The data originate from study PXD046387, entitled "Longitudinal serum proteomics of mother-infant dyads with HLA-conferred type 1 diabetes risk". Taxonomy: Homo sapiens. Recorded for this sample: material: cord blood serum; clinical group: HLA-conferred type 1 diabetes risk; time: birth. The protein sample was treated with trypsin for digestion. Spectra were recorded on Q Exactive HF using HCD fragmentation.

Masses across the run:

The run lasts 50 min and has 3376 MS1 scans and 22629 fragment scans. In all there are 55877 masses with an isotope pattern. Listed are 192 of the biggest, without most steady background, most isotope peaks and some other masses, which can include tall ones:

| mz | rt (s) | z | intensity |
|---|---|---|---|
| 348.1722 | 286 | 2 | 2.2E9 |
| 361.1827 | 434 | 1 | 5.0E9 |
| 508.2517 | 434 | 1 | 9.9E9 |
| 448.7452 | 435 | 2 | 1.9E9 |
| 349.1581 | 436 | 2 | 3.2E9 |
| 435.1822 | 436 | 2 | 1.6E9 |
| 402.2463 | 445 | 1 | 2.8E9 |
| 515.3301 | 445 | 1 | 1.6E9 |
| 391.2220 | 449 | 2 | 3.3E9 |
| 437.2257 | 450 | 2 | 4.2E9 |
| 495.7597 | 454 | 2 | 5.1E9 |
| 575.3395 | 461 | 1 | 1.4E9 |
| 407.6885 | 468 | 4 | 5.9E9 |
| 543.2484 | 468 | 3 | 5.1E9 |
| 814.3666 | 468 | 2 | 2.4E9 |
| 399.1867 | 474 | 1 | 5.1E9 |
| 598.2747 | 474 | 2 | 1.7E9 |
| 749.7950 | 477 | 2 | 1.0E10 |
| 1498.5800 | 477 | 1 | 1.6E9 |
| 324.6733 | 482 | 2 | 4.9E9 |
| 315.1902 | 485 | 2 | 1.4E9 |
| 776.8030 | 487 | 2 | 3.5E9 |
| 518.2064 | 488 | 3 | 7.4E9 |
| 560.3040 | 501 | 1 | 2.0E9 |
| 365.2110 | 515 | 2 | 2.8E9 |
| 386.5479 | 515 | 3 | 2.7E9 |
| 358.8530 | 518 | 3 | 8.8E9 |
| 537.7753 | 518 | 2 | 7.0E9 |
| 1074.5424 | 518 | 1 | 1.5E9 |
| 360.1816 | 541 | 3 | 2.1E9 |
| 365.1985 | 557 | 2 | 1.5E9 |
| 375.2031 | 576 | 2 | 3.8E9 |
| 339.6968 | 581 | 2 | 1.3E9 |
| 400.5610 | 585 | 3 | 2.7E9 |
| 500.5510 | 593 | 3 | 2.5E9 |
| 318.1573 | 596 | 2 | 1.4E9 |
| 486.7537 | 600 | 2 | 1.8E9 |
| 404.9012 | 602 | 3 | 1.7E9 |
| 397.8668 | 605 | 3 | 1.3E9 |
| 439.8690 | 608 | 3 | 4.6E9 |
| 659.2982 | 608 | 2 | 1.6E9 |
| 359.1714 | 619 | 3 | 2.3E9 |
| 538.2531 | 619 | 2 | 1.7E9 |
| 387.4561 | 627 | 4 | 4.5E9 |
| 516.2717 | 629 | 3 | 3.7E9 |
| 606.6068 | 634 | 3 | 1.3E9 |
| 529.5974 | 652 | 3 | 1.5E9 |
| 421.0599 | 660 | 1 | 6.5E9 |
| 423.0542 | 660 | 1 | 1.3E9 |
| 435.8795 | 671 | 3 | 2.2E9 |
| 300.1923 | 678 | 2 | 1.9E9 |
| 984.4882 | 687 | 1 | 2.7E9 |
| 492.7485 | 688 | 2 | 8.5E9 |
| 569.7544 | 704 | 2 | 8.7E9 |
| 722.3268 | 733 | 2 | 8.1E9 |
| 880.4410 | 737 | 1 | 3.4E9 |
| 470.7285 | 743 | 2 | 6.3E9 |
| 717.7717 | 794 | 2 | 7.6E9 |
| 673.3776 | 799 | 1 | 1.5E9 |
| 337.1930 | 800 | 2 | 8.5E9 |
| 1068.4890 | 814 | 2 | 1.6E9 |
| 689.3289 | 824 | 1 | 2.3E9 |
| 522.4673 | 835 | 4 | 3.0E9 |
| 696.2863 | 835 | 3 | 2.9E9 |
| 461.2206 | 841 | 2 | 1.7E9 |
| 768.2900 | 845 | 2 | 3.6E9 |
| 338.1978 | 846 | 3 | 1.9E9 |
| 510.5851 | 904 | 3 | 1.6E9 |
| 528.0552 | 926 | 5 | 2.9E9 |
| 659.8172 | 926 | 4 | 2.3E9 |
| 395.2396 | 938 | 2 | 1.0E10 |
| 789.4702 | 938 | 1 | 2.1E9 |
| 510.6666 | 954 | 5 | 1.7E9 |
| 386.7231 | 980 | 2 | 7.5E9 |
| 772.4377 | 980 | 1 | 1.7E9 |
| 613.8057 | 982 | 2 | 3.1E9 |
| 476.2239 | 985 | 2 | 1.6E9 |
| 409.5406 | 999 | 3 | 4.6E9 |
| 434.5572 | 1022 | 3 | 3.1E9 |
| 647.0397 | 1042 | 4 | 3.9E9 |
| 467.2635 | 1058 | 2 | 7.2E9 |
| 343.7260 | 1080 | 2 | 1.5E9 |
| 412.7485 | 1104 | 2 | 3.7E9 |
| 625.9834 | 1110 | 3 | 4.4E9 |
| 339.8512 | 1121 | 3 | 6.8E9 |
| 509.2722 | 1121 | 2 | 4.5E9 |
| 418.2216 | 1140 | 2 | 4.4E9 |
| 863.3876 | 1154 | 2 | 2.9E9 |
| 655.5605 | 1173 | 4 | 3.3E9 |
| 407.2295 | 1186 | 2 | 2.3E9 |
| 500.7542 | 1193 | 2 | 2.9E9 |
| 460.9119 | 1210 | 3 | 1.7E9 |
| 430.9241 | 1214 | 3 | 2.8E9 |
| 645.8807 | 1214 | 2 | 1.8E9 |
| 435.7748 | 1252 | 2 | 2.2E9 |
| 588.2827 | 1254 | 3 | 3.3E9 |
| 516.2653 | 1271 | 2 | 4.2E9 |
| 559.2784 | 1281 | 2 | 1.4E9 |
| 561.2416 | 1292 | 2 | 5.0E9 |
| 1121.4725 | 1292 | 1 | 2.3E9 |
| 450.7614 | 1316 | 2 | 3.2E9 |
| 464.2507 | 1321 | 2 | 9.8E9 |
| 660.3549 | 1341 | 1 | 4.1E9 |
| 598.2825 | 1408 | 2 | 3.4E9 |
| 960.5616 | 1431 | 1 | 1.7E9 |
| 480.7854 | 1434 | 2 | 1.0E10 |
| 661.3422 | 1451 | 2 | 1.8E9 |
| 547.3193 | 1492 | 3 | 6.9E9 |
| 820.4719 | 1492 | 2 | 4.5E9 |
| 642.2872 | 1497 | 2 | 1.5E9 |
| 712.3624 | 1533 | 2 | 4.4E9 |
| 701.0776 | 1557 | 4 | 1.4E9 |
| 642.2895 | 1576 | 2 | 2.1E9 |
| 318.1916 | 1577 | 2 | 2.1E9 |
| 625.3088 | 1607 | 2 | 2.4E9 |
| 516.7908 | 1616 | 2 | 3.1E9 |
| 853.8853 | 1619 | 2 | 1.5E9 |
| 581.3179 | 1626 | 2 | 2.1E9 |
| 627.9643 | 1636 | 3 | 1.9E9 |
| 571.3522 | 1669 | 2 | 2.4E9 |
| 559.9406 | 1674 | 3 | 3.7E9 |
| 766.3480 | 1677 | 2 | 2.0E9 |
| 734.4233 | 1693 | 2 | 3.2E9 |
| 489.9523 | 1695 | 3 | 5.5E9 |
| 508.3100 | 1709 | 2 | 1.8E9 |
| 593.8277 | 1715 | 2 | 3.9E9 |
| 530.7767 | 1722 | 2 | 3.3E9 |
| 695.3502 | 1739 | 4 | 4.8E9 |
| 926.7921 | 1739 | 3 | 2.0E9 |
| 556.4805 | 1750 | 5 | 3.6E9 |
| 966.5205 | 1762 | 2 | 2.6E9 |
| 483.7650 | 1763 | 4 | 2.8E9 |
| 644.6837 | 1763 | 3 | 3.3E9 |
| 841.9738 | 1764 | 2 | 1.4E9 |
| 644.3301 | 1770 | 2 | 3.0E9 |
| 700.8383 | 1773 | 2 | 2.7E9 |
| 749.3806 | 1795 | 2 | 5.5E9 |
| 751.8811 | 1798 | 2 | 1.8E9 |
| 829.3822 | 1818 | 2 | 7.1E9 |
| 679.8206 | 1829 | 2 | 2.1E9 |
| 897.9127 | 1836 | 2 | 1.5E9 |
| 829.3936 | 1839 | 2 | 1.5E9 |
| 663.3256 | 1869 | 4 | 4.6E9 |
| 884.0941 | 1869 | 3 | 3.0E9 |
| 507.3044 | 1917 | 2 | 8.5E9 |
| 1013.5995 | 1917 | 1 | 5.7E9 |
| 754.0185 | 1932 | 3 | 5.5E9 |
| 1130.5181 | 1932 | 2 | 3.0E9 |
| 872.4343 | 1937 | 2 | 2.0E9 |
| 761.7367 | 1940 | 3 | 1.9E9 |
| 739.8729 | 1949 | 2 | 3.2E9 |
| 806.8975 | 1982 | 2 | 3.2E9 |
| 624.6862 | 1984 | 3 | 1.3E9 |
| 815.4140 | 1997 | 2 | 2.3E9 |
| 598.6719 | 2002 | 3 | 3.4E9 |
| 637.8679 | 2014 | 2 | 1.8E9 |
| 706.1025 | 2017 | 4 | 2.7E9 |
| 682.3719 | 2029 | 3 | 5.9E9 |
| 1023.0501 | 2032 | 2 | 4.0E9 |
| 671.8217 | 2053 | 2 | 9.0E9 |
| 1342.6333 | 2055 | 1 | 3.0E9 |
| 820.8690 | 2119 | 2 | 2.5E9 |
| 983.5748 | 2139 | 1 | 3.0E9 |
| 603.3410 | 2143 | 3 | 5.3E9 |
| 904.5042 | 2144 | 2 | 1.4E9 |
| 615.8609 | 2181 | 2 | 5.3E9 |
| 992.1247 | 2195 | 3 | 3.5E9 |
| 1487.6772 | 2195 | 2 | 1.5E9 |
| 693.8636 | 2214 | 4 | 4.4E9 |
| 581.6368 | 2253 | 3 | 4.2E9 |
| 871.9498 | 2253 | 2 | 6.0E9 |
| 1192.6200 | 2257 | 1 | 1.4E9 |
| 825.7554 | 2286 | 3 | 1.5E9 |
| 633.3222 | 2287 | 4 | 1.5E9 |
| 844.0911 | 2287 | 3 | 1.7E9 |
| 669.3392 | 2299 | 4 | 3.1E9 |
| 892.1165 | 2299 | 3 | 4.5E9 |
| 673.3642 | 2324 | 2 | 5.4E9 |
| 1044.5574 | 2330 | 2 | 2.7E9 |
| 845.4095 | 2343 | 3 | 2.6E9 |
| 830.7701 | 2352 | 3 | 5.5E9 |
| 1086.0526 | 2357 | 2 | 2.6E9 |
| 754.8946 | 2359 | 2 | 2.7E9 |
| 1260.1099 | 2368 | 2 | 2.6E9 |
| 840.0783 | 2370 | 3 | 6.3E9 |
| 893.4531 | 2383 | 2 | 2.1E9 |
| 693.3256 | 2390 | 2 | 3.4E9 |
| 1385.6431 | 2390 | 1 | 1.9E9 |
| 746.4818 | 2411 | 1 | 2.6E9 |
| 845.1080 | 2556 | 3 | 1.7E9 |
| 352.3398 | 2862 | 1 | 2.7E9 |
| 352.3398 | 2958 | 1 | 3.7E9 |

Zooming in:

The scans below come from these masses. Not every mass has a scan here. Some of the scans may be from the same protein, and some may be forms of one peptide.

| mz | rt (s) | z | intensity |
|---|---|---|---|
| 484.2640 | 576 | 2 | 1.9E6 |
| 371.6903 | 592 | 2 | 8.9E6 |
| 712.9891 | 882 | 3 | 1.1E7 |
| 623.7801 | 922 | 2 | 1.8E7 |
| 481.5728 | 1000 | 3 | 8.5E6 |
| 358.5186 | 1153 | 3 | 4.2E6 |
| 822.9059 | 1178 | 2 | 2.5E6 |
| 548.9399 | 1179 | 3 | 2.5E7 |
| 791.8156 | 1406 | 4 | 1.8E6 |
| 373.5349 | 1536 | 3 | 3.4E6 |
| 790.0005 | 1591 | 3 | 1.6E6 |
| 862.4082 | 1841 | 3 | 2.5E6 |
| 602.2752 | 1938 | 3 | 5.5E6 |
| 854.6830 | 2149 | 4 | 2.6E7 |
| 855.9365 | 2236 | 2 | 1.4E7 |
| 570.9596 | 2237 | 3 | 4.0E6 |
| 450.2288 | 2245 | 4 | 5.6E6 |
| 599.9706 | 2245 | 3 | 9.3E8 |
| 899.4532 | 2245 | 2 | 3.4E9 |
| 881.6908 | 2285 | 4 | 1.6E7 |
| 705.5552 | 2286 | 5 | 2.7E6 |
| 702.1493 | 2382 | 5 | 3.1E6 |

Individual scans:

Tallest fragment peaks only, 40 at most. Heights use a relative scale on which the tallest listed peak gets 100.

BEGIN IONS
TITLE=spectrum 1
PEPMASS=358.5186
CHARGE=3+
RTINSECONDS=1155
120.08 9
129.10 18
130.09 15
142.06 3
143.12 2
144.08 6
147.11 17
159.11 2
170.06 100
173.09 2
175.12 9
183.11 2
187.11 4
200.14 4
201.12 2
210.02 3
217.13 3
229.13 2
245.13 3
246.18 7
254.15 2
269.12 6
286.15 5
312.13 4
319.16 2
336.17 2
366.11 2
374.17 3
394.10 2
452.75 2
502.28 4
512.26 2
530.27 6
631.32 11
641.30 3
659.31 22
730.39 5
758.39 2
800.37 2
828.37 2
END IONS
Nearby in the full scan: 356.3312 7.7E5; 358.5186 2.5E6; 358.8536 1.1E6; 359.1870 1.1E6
Call: [Carbamyl]-LPEC[Carbamidomethyl]REVK
ID confidence: uncertain, 40%
What each peak is: 147.11 y1, 246.18 y2, 254.15 b2, 828.37 b6, 130.09 y1-NH3, 129.10 a1, 800.37 a6

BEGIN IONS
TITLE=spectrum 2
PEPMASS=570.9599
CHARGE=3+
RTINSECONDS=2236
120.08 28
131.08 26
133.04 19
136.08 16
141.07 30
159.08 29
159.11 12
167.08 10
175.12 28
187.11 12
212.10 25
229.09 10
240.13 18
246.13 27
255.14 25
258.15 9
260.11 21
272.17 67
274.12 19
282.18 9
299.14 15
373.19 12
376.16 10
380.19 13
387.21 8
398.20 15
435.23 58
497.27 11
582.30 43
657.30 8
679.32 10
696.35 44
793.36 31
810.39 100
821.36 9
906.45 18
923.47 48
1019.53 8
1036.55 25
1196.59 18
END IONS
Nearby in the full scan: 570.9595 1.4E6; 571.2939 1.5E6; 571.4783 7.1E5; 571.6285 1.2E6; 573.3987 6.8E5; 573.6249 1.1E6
Call: GTASVVC[Carbamidomethyl]LLNNFYPR
ID confidence: secure, 99%
What each peak is: 175.12 y1, 272.17 y2, 435.23 y3, 582.30 y4, 696.35 y5, 810.39 y6, 923.47 y7, 1036.55 y8, 1196.59 y9, 159.08 b2, 255.14 y2-NH3, 679.32 y5-NH3, 793.36 y6-NH3, 906.45 y7-NH3, 1019.53 y8-NH3, 141.07 b2-H2O, 212.10 b3-H2O, 299.14 b4-H2O, 398.20 b5-H2O, 497.27 b6-H2O, 657.30 b7-H2O, 131.08 a2, 159.11 int. SV-CO, 187.11 int. SV, 229.09 int. NN, 240.13 int. ASV-H2O, 246.13 int. C[Carbamidomethyl]L-CO, 258.15 int. ASV, 260.11 int. VC[Carbamidomethyl], 274.12 int. C[Carbamidomethyl]L, 373.19 int. VC[Carbamidomethyl]L, 376.16 int. NNF, 387.21 int. C[Carbamidomethyl]LL, 120.08 immonium F, 133.04 immonium C(cam), 136.08 immonium Y

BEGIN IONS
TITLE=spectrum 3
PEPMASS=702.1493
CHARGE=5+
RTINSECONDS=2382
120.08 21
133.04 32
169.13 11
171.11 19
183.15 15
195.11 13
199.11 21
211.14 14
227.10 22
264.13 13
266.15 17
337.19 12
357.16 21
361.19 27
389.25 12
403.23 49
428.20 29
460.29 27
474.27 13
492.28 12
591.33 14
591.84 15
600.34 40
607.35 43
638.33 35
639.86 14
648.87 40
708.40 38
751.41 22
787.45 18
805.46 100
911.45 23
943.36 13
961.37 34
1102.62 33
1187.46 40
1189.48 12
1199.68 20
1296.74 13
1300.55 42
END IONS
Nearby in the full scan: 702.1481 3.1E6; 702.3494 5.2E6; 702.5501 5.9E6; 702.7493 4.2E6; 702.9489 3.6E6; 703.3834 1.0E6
Call: C[Pyro-carbamidomethyl]TEEGKWSPELPVC[Carbamidomethyl]APIIC[Carbamidomethyl]PPPSIPTFATLR
ID confidence: outside chance, 35%
What each peak is: 389.25 y3, 460.29 y4, 607.35 y5, 708.40 y6, 805.46 y7, 403.23 y7 2+, 1102.62 y10, 1199.68 y11, 600.34 y11 2+, 1296.74 y12, 648.87 y12 2+, 961.37 b8, 1187.46 b10, 1300.55 b11, 787.45 y7-H2O, 591.33 y11-H2O 2+, 639.86 y12-H2O 2+, 943.36 b8-H2O, 171.11 int. PT-CO, 183.15 int. LP-CO, 195.11 int. PP, 199.11 int. PT, 211.14 int. LP, 227.10 int. PE, 357.16 int. PVC[Carbamidomethyl], 428.20 int. PVC[Carbamidomethyl]A, 492.28 int. PPPSI, 638.33 int. PVC[Carbamidomethyl]API, 120.08 immonium F, 133.04 immonium C(cam), 591.84 y11-H2O 2+ M+1

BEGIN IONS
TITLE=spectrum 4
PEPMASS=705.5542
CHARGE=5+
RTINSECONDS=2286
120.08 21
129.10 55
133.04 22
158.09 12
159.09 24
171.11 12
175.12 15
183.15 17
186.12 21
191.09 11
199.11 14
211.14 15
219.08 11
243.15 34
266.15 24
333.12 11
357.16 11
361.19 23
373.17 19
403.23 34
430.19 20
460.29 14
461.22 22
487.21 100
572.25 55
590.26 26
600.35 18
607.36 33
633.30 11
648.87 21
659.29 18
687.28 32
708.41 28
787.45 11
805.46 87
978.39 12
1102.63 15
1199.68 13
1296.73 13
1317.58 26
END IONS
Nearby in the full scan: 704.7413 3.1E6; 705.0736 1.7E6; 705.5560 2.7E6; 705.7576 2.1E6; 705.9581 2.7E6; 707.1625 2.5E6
Call: C[Carbamidomethyl]TEEGKWSPELPVC[Carbamidomethyl]APIIC[Carbamidomethyl]PPPSIPTFATLR
ID confidence: probable, 90%
What each peak is: 175.12 y1, 460.29 y4, 607.36 y5, 708.41 y6, 805.46 y7, 403.23 y7 2+, 1102.63 y10, 1199.68 y11, 600.35 y11 2+, 1296.73 y12, 648.87 y12 2+, 978.39 b8, 1317.58 b11, 659.29 b11 2+, 158.09 y1-NH3, 186.12 y3-H2O 2+, 787.45 y7-H2O, 687.28 b6-H2O, 133.04 a1, 171.11 int. PT-CO, 183.15 int. LP-CO, 199.11 int. PT, 211.14 int. LP, 357.16 int. PVC[Carbamidomethyl], 120.08 immonium F, 159.09 immonium W

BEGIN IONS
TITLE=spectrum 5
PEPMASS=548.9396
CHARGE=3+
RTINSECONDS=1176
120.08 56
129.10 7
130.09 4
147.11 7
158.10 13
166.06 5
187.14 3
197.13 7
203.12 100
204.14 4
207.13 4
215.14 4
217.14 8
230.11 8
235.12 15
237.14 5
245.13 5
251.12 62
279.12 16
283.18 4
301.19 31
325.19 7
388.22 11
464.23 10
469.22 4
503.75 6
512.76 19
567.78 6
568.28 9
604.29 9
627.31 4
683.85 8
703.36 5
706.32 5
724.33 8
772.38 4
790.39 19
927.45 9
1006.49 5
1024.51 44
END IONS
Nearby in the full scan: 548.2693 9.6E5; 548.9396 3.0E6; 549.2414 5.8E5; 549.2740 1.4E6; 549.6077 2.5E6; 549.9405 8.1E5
Call: FMLTQPHSVSESPGK
ID confidence: secure, 99%
What each peak is: 147.11 y1, 204.14 y2, 301.19 y3, 388.22 y4, 604.29 y6, 703.36 y7, 790.39 y8, 927.45 y9, 464.23 y9 2+, 1024.51 y10, 512.76 y10 2+, 627.31 y12 2+, 683.85 y13 2+, 279.12 b2, 129.10 y1-H2O, 130.09 y1-NH3, 283.18 y3-H2O, 772.38 y8-H2O, 1006.49 y10-H2O, 503.75 y10-H2O 2+, 567.78 y11-H2O 2+, 568.28 y11-NH3 2+, 251.12 a2, 187.14 int. LT-CO, 197.13 int. LT-H2O, 207.13 int. PH-CO, 215.14 int. LT, 217.14 int. ML-CO, 230.11 int. TQ, 235.12 int. PH, 245.13 int. ML, 120.08 immonium F

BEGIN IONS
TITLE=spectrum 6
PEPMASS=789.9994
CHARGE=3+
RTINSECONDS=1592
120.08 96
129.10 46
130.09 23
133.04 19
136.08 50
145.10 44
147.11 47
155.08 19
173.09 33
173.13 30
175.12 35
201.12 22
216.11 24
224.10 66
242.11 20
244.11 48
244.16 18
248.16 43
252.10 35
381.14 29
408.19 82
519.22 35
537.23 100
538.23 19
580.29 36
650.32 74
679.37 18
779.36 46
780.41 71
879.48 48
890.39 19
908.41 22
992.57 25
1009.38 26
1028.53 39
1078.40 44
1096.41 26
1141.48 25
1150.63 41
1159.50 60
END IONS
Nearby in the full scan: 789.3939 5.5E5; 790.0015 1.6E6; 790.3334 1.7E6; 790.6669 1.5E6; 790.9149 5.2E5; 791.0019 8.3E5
Call: ATFGC[Carbamidomethyl]HDGYSLD[Dehydrated]GPEEIEC[Carbamidomethyl]TK
ID confidence: favoured, 75%
Close rivals: ATFGC[Carbamidomethyl]HDGYSLDGPE[Dehydrated]EIEC[Carbamidomethyl]TK - outside chance, 10%
The doubt is over which residue is modified.
What each peak is (top candidate): 147.11 y1, 248.16 y2, 408.19 y3, 537.23 y4, 650.32 y5, 779.36 y6, 908.41 y7, 1159.50 y10, 173.09 b2, 1009.38 b9, 1096.41 b10, 129.10 y1-H2O, 130.09 y1-NH3, 519.22 y4-H2O, 890.39 y7-H2O, 1141.48 y10-H2O, 155.08 b2-H2O, 1078.40 b10-H2O, 145.10 a2, 173.13 int. SL-CO, 201.12 int. SL, 252.10 int. D[Dehydrated]GP, 381.14 int. D[Dehydrated]GPE, 120.08 immonium F, 133.04 immonium C(cam), 136.08 immonium Y

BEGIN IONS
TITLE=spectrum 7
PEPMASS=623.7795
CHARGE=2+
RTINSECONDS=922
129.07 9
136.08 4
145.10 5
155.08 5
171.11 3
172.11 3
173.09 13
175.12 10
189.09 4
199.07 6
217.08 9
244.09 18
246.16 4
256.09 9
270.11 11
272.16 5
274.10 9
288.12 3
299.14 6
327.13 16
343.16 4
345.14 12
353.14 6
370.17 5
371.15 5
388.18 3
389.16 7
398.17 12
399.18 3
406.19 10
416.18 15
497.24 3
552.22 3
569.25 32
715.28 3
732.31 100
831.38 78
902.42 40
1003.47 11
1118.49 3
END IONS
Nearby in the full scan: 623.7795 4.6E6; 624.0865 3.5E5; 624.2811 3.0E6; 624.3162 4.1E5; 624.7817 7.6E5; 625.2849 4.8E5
Call: AGDTAVYYC[Carbamidomethyl]AR
ID confidence: secure, 99%
What each peak is: 175.12 y1, 246.16 y2, 406.19 y3, 569.25 y4, 732.31 y5, 831.38 y6, 902.42 y7, 1003.47 y8, 1118.49 y9, 129.07 b2, 244.09 b3, 345.14 b4, 416.18 b5, 389.16 y3-NH3, 552.22 y4-NH3, 715.28 y5-NH3, 327.13 b4-H2O, 398.17 b5-H2O, 497.24 b6-H2O, 388.18 a5, 145.10 int. TA-CO, 155.08 int. TA-H2O, 171.11 int. AV, 173.09 int. TA, 189.09 int. DT-CO, 199.07 int. DT-H2O, 217.08 int. DT, 256.09 int. GDT-H2O, 270.11 int. DTA-H2O, 272.16 int. TAV, 274.10 int. GDT, 288.12 int. DTA, 136.08 immonium Y

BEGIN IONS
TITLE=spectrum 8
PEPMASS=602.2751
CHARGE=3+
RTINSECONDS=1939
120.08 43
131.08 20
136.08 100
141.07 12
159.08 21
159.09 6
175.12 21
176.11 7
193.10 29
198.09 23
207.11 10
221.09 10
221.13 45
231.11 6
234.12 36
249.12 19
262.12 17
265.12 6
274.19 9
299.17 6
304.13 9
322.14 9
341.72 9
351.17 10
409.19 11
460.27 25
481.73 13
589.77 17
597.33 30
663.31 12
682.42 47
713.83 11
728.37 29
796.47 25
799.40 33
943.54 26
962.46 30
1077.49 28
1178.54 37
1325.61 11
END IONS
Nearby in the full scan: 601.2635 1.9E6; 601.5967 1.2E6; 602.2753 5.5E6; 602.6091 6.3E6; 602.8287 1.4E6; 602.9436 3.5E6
Call: ASGYTFTS[Formyl]YAMHWVR
ID confidence: probable, 90%
What each peak is: 175.12 y1, 274.19 y2, 460.27 y3, 597.33 y4, 299.17 y4 2+, 728.37 y5, 799.40 y6, 962.46 y7, 481.73 y7 2+, 1077.49 y8, 1178.54 y9, 589.77 y9 2+, 1325.61 y10, 663.31 y10 2+, 713.83 y11 2+, 159.08 b2, 141.07 b2-H2O, 198.09 b3-H2O, 131.08 a2, 193.10 int. GY-CO, 221.09 int. GY, 221.13 int. TF-CO, 231.11 int. TF-H2O, 249.12 int. TF, 265.12 int. YT, 304.13 int. GYT-H2O, 322.14 int. GYT, 120.08 immonium F, 136.08 immonium Y, 159.09 immonium W

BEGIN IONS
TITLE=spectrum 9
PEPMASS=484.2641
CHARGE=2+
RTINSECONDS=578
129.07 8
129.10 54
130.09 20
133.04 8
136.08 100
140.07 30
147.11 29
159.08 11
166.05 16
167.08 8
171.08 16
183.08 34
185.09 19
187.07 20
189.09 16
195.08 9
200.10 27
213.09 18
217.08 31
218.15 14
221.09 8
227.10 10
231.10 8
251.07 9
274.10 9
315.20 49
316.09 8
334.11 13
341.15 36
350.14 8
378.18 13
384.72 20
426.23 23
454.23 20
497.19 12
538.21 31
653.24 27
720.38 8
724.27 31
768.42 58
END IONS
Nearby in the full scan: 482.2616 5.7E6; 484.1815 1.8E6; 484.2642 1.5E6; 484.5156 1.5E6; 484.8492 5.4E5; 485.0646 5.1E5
Call: AQPENIPAK
ID confidence: probable, 95%
What each peak is: 147.11 y1, 218.15 y2, 315.20 y3, 768.42 y7, 384.72 y7 2+, 200.10 b2, 129.10 y1-H2O, 130.09 y1-NH3, 183.08 b2-NH3, 341.15 int. PEN, 454.23 int. PENI

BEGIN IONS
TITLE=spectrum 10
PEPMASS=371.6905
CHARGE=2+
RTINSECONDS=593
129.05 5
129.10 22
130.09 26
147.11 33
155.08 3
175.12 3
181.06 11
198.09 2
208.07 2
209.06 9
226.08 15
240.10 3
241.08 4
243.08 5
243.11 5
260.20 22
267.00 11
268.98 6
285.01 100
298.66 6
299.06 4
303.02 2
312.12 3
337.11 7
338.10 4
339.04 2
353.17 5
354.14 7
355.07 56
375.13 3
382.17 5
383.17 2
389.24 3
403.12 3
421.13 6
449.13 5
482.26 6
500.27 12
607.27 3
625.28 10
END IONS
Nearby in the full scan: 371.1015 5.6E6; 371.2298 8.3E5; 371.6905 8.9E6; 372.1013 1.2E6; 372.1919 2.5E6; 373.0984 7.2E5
Call: [Gln->pyro-Glu]-QGANEIK
ID confidence: uncertain, 60%
What each peak is: 147.11 y1, 260.20 y2, 389.24 y3, 240.10 b3, 354.14 b4, 129.10 y1-H2O, 130.09 y1-NH3, 337.11 b4-NH3, 243.11 int. GAN

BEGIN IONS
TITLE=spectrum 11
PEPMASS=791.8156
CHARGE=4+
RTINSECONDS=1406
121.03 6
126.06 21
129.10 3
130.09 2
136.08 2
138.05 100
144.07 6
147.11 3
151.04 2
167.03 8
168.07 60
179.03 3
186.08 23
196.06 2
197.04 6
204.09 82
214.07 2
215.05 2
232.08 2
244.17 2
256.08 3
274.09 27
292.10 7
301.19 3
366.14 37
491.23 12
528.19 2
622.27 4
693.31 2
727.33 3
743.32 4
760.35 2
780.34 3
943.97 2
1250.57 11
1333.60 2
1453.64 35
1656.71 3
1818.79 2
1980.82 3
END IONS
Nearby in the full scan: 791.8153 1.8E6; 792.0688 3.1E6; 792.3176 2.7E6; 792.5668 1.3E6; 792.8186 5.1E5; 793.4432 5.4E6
Call: LGN[Glycan:HexNAc4Hex5NeuAc1]WSAMPSC[Carbamidomethyl]K
ID confidence: probable, 90%
What each peak is: 147.11 y1, 491.23 y4, 622.27 y5, 693.31 y6, 780.34 y7, 760.35 b7, 129.10 y1-H2O, 130.09 y1-NH3, 743.32 b7-NH3, 138.05 ox HexNAc fragment, 144.07 ox HexNAc fragment, 168.07 ox HexNAc-2H2O, 186.08 ox HexNAc-H2O, 204.09 ox HexNAc, 274.09 ox NeuAc-H2O, 292.10 ox NeuAc, 366.14 ox HexHexNAc, 528.19 ox Hex2HexNAc, 727.33 Y1 2+, 1250.57 Y0, 1453.64 Y1, 1656.71 Y2, 1818.79 Y3, 1980.82 Y4

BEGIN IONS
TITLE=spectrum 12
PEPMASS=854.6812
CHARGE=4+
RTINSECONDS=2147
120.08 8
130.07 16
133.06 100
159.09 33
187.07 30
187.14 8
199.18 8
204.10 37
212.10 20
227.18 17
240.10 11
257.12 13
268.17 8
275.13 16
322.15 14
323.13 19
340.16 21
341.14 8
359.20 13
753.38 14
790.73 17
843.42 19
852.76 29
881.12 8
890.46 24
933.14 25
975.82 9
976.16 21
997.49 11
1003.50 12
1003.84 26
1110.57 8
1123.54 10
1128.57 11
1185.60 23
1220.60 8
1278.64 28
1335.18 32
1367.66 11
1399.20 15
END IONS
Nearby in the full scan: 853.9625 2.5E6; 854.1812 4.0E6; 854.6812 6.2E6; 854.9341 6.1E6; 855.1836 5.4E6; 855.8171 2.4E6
Call: AGVMGPPGSRGASGPAGVRGPNGDAGRPGEPGLM[Oxidation]GPR isolated at M+3
ID confidence: outside chance, 10%
Close rivals: AGVMGPPGSRGASGPAGVRGPNGDAGRPGEP[Oxidation]GLMGPR isolated at M+3 - outside chance, 10%; AGVMGPPGSRGASGPAGVRGPNGDAGRP[Oxidation]GEPGLMGPR isolated at M+3 - outside chance, 10%; AGVMGPP[Oxidation]GSRGASGPAGVRGPNGDAGRPGEPGLMGPR isolated at M+3 - outside chance, 10%
The doubt is over which residue is modified.
What each peak is (top candidate): 1003.50 y20 2+, 1185.60 b27-NH3 2+

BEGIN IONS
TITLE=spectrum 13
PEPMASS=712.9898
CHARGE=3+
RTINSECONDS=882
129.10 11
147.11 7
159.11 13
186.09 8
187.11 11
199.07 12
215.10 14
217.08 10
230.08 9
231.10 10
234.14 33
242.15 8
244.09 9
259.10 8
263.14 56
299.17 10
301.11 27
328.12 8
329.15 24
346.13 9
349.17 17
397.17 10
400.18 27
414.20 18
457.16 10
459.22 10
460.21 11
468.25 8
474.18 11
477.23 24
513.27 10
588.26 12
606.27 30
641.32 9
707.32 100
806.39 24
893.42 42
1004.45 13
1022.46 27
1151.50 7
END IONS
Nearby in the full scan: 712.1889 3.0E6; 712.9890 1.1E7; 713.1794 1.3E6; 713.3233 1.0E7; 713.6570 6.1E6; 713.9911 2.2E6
Call: VDNALQSGNSQ[Deamidated]ESVTEQDSK
ID confidence: favoured, 65%
Close rivals: VDNALQSGN[Deamidated]SQESVTEQDSK - outside chance, 30%
The doubt is over which residue is modified.
What each peak is (top candidate): 147.11 y1, 234.14 y2, 349.17 y3, 477.23 y4, 606.27 y5, 707.32 y6, 806.39 y7, 893.42 y8, 1022.46 y9, 1151.50 y10, 215.10 b2, 329.15 b3, 400.18 b4, 513.27 b5, 641.32 b6, 129.10 y1-H2O, 459.22 y4-H2O, 460.21 y4-NH3, 588.26 y5-H2O, 1004.45 y9-H2O, 187.11 a2, 186.09 int. NA, 199.07 int. SQ[Deamidated]-H2O, 217.08 int. SQ[Deamidated], 230.08 int. DN, 231.10 int. TE, 242.15 int. LQ, 244.09 int. QD, 259.10 int. SGN, 299.17 int. NAL, 301.11 int. DNA, 414.20 int. DNAL, 474.18 int. TEQD

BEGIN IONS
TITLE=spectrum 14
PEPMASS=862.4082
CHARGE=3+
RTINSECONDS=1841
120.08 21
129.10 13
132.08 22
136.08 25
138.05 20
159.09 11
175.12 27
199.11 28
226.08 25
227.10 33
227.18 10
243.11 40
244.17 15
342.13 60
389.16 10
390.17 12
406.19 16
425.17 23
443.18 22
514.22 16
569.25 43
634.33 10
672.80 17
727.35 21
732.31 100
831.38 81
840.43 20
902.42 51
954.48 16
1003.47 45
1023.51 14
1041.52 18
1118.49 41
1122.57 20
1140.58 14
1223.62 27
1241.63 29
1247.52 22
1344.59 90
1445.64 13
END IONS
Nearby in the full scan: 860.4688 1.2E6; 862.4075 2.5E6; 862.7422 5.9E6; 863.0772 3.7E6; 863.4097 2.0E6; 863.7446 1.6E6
Call: NSLYLQM[Oxidation]N[Deamidated]SLRAGDTAVYYC[Carbamidomethyl]AR isolated at M+2
ID confidence: outside chance, 35%
Close rivals: NSLYLQM[Oxidation]NSLRAGDTAVYYC[Carbamidomethyl]AR isolated at M+3 - outside chance, 25%; N[Deamidated]SLYLQM[Oxidation]NSLRAGDTAVYYC[Carbamidomethyl]AR isolated at M+2 - outside chance, 15%; NSLYLQ[Deamidated]M[Oxidation]NSLRAGDTAVYYC[Carbamidomethyl]AR isolated at M+2 - outside chance, 10%
Either deamidation, or the instrument picked a heavier isotope.
What each peak is (top candidate): 175.12 y1, 406.19 y3, 569.25 y4, 732.31 y5, 831.38 y6, 902.42 y7, 1003.47 y8, 1118.49 y9, 389.16 y3-NH3, 136.08 immonium Y

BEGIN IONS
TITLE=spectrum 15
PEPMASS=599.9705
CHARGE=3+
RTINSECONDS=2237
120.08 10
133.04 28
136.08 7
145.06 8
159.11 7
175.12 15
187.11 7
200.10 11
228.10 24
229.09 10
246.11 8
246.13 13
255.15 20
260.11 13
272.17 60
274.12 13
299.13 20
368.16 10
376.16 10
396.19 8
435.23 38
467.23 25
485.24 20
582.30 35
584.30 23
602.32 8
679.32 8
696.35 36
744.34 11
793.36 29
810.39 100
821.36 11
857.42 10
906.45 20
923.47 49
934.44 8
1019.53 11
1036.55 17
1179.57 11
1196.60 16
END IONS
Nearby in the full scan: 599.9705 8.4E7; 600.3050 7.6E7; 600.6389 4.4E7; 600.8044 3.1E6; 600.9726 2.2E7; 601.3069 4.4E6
Relative to scan 2, the neutral mass is about 87.03 Da heavier. Shared peaks include that scan's y2, y3, y4, y5, y6, y7, y8 and y9. Shifted by that mass: that scan's b2 to 246.11 (b3 here).
Call: SGTASVVC[Carbamidomethyl]LLNNFYPR
ID confidence: secure, 99%
What each peak is: 175.12 y1, 272.17 y2, 435.23 y3, 582.30 y4, 696.35 y5, 810.39 y6, 923.47 y7, 1036.55 y8, 1196.60 y9, 145.06 b2, 246.11 b3, 602.32 b7, 255.15 y2-NH3, 679.32 y5-NH3, 793.36 y6-NH3, 906.45 y7-NH3, 1019.53 y8-NH3, 1179.57 y9-NH3, 228.10 b3-H2O, 299.13 b4-H2O, 485.24 b6-H2O, 584.30 b7-H2O, 744.34 b8-H2O, 857.42 b9-H2O, 159.11 int. SV-CO, 187.11 int. SV, 229.09 int. NN, 246.13 int. C[Carbamidomethyl]L-CO, 260.11 int. VC[Carbamidomethyl], 274.12 int. C[Carbamidomethyl]L, 376.16 int. NNF, 120.08 immonium F, 133.04 immonium C(cam), 136.08 immonium Y

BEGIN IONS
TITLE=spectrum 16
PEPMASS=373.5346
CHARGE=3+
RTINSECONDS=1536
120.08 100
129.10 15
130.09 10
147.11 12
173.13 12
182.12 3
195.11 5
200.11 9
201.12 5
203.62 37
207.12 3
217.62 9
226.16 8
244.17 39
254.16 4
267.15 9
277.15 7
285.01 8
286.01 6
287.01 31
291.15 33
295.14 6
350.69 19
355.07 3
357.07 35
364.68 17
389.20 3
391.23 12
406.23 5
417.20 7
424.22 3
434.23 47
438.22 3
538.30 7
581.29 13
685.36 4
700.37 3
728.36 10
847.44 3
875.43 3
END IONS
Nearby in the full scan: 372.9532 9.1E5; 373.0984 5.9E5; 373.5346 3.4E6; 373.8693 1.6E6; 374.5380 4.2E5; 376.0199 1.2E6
Call: [Carbamyl]-RPHFFFPK
ID confidence: favoured, 80%
What each peak is: 147.11 y1, 244.17 y2, 538.30 y4, 200.11 b1, 434.23 b3, 217.62 b3 2+, 581.29 b4, 291.15 b4 2+, 728.36 b5, 364.68 b5 2+, 875.43 b6, 438.22 b6 2+, 129.10 y1-H2O, 130.09 y1-NH3, 226.16 y2-H2O, 417.20 b3-NH3, 406.23 a3, 700.37 a5, 847.44 a6, 267.15 int. FF-CO, 295.14 int. FF, 120.08 immonium F

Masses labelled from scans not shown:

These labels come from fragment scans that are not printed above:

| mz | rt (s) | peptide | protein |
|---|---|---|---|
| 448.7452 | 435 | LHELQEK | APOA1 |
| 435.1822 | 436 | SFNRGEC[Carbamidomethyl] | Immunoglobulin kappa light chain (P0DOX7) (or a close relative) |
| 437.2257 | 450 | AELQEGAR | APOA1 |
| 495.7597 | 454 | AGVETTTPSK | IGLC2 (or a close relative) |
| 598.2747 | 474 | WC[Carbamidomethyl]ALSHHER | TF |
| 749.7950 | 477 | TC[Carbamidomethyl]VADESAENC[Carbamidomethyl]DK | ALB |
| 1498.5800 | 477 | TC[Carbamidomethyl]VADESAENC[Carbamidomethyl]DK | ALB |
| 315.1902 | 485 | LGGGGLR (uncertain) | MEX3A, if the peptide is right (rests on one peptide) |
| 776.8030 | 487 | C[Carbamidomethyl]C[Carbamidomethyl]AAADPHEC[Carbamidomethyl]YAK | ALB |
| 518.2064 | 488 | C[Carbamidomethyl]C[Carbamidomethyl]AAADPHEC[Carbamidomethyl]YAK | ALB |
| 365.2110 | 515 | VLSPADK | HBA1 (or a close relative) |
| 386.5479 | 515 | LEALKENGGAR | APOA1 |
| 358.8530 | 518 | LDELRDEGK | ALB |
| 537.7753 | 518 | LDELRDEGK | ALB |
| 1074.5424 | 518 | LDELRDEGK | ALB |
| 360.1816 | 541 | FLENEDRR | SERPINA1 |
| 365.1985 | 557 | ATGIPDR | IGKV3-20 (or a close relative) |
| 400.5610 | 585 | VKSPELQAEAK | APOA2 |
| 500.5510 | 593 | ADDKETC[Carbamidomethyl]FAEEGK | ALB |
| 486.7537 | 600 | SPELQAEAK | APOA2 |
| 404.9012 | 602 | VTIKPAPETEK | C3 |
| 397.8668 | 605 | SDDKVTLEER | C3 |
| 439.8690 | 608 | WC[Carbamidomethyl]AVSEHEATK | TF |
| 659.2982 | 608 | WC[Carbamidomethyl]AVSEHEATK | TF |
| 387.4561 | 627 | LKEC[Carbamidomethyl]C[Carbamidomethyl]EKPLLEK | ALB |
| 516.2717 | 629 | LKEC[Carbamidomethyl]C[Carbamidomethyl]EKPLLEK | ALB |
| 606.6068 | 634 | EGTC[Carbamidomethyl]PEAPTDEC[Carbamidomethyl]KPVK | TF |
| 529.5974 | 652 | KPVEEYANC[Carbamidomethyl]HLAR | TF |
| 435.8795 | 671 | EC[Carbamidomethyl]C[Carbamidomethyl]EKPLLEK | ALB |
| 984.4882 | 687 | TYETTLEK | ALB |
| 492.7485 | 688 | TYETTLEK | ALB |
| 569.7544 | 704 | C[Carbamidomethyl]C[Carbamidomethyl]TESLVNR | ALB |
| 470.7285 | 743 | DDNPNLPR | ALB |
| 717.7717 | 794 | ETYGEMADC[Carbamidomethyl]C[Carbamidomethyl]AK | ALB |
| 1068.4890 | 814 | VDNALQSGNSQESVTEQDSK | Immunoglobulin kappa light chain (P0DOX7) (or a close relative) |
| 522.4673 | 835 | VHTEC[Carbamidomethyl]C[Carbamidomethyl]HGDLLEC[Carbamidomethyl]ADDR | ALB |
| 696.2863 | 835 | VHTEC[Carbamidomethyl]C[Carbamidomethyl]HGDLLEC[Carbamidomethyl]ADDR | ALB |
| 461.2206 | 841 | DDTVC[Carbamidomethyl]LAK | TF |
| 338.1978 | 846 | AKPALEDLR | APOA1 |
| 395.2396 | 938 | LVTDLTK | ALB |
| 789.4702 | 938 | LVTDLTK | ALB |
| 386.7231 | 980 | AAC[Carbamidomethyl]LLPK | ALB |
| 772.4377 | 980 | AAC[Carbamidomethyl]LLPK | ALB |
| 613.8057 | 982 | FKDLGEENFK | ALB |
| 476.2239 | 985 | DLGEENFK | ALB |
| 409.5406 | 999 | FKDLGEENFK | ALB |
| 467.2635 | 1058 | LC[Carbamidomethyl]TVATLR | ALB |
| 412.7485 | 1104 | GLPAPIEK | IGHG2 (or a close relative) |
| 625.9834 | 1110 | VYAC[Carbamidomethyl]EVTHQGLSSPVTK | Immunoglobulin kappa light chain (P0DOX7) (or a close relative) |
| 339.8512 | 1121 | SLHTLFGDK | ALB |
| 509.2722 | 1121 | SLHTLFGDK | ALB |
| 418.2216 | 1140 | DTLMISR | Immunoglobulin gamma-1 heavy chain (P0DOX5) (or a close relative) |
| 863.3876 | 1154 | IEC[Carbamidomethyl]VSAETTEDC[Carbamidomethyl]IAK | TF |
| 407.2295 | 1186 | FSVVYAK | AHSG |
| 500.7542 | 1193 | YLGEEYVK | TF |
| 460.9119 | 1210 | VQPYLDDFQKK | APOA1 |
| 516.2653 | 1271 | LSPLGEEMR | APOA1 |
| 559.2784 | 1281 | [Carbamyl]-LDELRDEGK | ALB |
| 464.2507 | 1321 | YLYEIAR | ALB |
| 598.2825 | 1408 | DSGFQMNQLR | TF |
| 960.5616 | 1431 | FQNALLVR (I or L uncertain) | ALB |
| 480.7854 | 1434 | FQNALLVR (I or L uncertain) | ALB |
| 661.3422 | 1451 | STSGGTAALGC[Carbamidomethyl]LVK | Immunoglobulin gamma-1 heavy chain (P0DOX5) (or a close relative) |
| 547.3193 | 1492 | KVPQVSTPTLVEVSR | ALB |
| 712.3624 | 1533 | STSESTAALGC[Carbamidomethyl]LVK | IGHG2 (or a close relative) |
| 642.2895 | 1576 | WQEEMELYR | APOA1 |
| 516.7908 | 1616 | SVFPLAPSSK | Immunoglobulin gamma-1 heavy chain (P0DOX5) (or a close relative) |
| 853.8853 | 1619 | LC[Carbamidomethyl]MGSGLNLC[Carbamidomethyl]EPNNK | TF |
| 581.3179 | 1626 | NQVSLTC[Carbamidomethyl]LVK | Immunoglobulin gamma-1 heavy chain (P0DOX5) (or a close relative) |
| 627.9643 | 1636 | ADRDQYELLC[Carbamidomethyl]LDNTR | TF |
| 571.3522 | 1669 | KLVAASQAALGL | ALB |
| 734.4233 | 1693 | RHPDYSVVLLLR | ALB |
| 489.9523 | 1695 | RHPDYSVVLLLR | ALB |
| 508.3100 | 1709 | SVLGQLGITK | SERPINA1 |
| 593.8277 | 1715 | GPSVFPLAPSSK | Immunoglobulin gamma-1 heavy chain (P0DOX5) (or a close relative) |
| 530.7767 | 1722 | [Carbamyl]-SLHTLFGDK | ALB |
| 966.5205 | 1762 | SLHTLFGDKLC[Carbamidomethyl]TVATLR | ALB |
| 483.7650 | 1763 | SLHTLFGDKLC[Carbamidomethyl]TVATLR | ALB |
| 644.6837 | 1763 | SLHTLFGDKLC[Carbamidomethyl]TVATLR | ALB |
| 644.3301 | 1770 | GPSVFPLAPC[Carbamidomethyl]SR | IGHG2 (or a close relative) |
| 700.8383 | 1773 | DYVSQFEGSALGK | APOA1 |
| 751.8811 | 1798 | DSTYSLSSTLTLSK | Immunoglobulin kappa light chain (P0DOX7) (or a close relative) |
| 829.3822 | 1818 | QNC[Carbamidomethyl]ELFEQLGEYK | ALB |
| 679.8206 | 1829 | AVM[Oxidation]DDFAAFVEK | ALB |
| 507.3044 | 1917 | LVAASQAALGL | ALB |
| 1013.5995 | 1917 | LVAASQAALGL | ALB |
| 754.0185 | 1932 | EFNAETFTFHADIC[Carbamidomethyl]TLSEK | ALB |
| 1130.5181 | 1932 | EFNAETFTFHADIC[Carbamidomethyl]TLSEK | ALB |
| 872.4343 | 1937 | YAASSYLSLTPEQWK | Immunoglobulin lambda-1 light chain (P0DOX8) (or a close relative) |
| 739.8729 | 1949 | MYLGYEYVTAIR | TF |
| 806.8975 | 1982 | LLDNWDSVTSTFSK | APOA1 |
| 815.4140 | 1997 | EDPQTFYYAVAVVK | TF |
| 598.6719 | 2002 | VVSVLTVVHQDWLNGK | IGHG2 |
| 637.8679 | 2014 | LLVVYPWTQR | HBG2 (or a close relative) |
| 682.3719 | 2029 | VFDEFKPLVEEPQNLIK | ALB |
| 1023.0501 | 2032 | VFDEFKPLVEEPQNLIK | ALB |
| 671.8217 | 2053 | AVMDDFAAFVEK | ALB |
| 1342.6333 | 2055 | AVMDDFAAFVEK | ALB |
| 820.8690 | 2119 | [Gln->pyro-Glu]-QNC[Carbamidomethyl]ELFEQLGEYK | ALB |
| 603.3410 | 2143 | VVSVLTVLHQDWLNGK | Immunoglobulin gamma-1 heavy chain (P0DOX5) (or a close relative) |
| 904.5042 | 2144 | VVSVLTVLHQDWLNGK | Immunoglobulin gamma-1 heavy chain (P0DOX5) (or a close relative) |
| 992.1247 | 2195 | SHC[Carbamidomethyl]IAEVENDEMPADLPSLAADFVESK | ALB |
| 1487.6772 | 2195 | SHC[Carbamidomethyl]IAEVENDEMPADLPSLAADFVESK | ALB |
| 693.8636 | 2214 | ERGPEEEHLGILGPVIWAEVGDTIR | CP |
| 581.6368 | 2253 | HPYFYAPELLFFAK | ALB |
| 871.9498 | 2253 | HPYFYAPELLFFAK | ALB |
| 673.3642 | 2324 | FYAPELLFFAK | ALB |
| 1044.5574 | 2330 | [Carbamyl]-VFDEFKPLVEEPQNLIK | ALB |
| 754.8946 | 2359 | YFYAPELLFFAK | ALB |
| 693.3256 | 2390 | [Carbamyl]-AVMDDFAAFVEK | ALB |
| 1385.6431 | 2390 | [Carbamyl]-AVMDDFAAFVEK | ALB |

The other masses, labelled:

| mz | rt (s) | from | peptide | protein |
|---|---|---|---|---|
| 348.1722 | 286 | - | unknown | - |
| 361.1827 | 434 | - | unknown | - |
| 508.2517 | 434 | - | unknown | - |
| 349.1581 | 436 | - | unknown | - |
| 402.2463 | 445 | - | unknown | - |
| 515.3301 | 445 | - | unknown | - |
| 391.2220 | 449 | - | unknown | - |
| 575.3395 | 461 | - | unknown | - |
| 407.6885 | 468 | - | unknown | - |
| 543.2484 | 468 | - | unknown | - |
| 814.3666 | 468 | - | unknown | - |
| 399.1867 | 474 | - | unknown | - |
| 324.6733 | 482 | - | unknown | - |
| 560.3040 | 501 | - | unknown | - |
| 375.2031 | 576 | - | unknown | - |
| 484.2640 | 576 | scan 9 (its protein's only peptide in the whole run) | AQPENIPAK | COL1A2 (rests on one peptide) |
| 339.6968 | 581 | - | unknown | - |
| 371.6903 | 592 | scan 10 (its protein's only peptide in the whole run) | [Gln->pyro-Glu]-QGANEIK (uncertain) | HMBOX1, if the peptide is right (rests on one peptide) |
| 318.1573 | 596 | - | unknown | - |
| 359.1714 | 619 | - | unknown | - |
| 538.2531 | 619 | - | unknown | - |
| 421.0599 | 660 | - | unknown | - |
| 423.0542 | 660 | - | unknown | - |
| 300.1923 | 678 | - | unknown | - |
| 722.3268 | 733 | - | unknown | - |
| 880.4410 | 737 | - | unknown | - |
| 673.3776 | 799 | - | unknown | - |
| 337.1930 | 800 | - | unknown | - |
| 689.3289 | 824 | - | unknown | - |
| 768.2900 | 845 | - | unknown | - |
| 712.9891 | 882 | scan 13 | VDNALQSGNSQ[Deamidated]ESVTEQDSK (site uncertain) | Immunoglobulin kappa light chain (P0DOX7) (or a close relative) |
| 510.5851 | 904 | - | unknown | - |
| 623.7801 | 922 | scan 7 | AGDTAVYYC[Carbamidomethyl]AR | IGHV3-13 |
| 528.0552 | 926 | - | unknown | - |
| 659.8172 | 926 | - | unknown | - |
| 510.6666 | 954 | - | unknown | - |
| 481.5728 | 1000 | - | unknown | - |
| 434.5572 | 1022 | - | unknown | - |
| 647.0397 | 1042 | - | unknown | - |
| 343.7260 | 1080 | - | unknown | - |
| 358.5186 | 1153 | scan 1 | [Carbamyl]-LPEC[Carbamidomethyl]REVK (only a guess) | APOH, if the peptide is right |
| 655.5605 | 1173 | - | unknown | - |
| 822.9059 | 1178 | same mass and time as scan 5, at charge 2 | FMLTQPHSVSESPGK | IGLV6-57 |
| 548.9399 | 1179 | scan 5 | FMLTQPHSVSESPGK | IGLV6-57 |
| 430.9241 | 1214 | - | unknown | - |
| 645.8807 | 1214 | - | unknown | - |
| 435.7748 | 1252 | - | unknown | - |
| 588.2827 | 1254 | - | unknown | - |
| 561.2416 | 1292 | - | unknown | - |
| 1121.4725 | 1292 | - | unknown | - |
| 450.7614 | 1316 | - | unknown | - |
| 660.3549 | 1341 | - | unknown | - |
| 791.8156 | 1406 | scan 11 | LGN[Glycan:HexNAc4Hex5NeuAc1]WSAMPSC[Carbamidomethyl]K | APOH |
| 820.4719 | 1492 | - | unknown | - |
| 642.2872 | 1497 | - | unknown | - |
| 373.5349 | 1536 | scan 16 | [Carbamyl]-RPHFFFPK (uncertain) | CLU, if the peptide is right |
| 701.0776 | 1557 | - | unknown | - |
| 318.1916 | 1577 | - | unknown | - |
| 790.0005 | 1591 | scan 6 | ATFGC[Carbamidomethyl]HDGYSLD[Dehydrated]GPEEIEC[Carbamidomethyl]TK (site uncertain) | APOH |
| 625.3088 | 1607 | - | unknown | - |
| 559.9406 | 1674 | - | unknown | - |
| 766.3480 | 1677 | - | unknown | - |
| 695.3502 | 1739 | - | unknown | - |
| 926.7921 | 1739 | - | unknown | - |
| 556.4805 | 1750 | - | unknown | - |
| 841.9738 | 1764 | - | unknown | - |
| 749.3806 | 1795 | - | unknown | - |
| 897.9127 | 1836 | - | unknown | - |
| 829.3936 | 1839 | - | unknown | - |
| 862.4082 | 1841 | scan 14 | NSLYLQM[Oxidation]N[Deamidated]SLRAGDTAVYYC[Carbamidomethyl]AR isolated at M+2 (uncertain) | IGHV3-13 |
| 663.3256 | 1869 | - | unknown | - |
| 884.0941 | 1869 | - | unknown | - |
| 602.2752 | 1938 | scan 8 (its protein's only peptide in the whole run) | ASGYTFTS[Formyl]YAMHWVR | IGHV1-3 (rests on one peptide) |
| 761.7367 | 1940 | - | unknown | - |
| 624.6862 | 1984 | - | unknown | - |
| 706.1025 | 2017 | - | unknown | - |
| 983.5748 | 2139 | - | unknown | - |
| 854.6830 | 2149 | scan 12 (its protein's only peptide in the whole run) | AGVMGPPGSRGASGPAGVRGPNGDAGRPGEPGLM[Oxidation]GPR isolated at M+3 (only a guess) | COL1A2, if the peptide is right (rests on one peptide) |
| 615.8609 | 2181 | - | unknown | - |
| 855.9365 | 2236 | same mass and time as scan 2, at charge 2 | GTASVVC[Carbamidomethyl]LLNNFYPR | Immunoglobulin kappa light chain (P0DOX7) (or a close relative) |
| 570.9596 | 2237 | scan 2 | GTASVVC[Carbamidomethyl]LLNNFYPR | Immunoglobulin kappa light chain (P0DOX7) (or a close relative) |
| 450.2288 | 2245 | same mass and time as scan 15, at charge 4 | SGTASVVC[Carbamidomethyl]LLNNFYPR | Immunoglobulin kappa light chain (P0DOX7) (or a close relative) |
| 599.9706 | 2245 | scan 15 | SGTASVVC[Carbamidomethyl]LLNNFYPR | Immunoglobulin kappa light chain (P0DOX7) (or a close relative) |
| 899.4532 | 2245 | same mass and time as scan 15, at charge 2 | SGTASVVC[Carbamidomethyl]LLNNFYPR | Immunoglobulin kappa light chain (P0DOX7) (or a close relative) |
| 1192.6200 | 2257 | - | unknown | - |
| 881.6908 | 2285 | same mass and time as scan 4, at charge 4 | C[Carbamidomethyl]TEEGKWSPELPVC[Carbamidomethyl]APIIC[Carbamidomethyl]PPPSIPTFATLR | APOH |
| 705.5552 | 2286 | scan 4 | C[Carbamidomethyl]TEEGKWSPELPVC[Carbamidomethyl]APIIC[Carbamidomethyl]PPPSIPTFATLR | APOH |
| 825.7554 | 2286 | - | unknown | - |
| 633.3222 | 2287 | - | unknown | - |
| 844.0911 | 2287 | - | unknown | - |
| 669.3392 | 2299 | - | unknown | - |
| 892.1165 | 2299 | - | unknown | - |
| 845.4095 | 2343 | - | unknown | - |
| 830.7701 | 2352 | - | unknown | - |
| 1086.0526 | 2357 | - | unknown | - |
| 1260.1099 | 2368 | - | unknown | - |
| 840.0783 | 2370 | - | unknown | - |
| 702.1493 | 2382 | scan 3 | C[Pyro-carbamidomethyl]TEEGKWSPELPVC[Carbamidomethyl]APIIC[Carbamidomethyl]PPPSIPTFATLR (only a guess) | APOH, if the peptide is right |
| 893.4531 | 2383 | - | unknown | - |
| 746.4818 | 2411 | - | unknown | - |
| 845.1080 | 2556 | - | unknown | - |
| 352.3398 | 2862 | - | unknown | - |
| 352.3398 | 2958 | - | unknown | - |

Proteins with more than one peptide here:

- Scans 2, 13 and 15: 3 peptides of Immunoglobulin kappa light chain (P0DOX7). These scans cover residues 127-142 and 150-169 of its 214 residues. Each could also come from a close relative.
- Scans 4, 6 and 11: 3 peptides of Beta-2-glycoprotein 1 (APOH, P02749). These scans cover residues 124-154 and 230-261 of its 345 residues. Scans 1 and 3 may belong here too.
- Scans 7 and 14: 2 peptides of Immunoglobulin heavy variable 3-13 (IGHV3-13, P01766). These scans cover residues 95-116 of its 116 residues.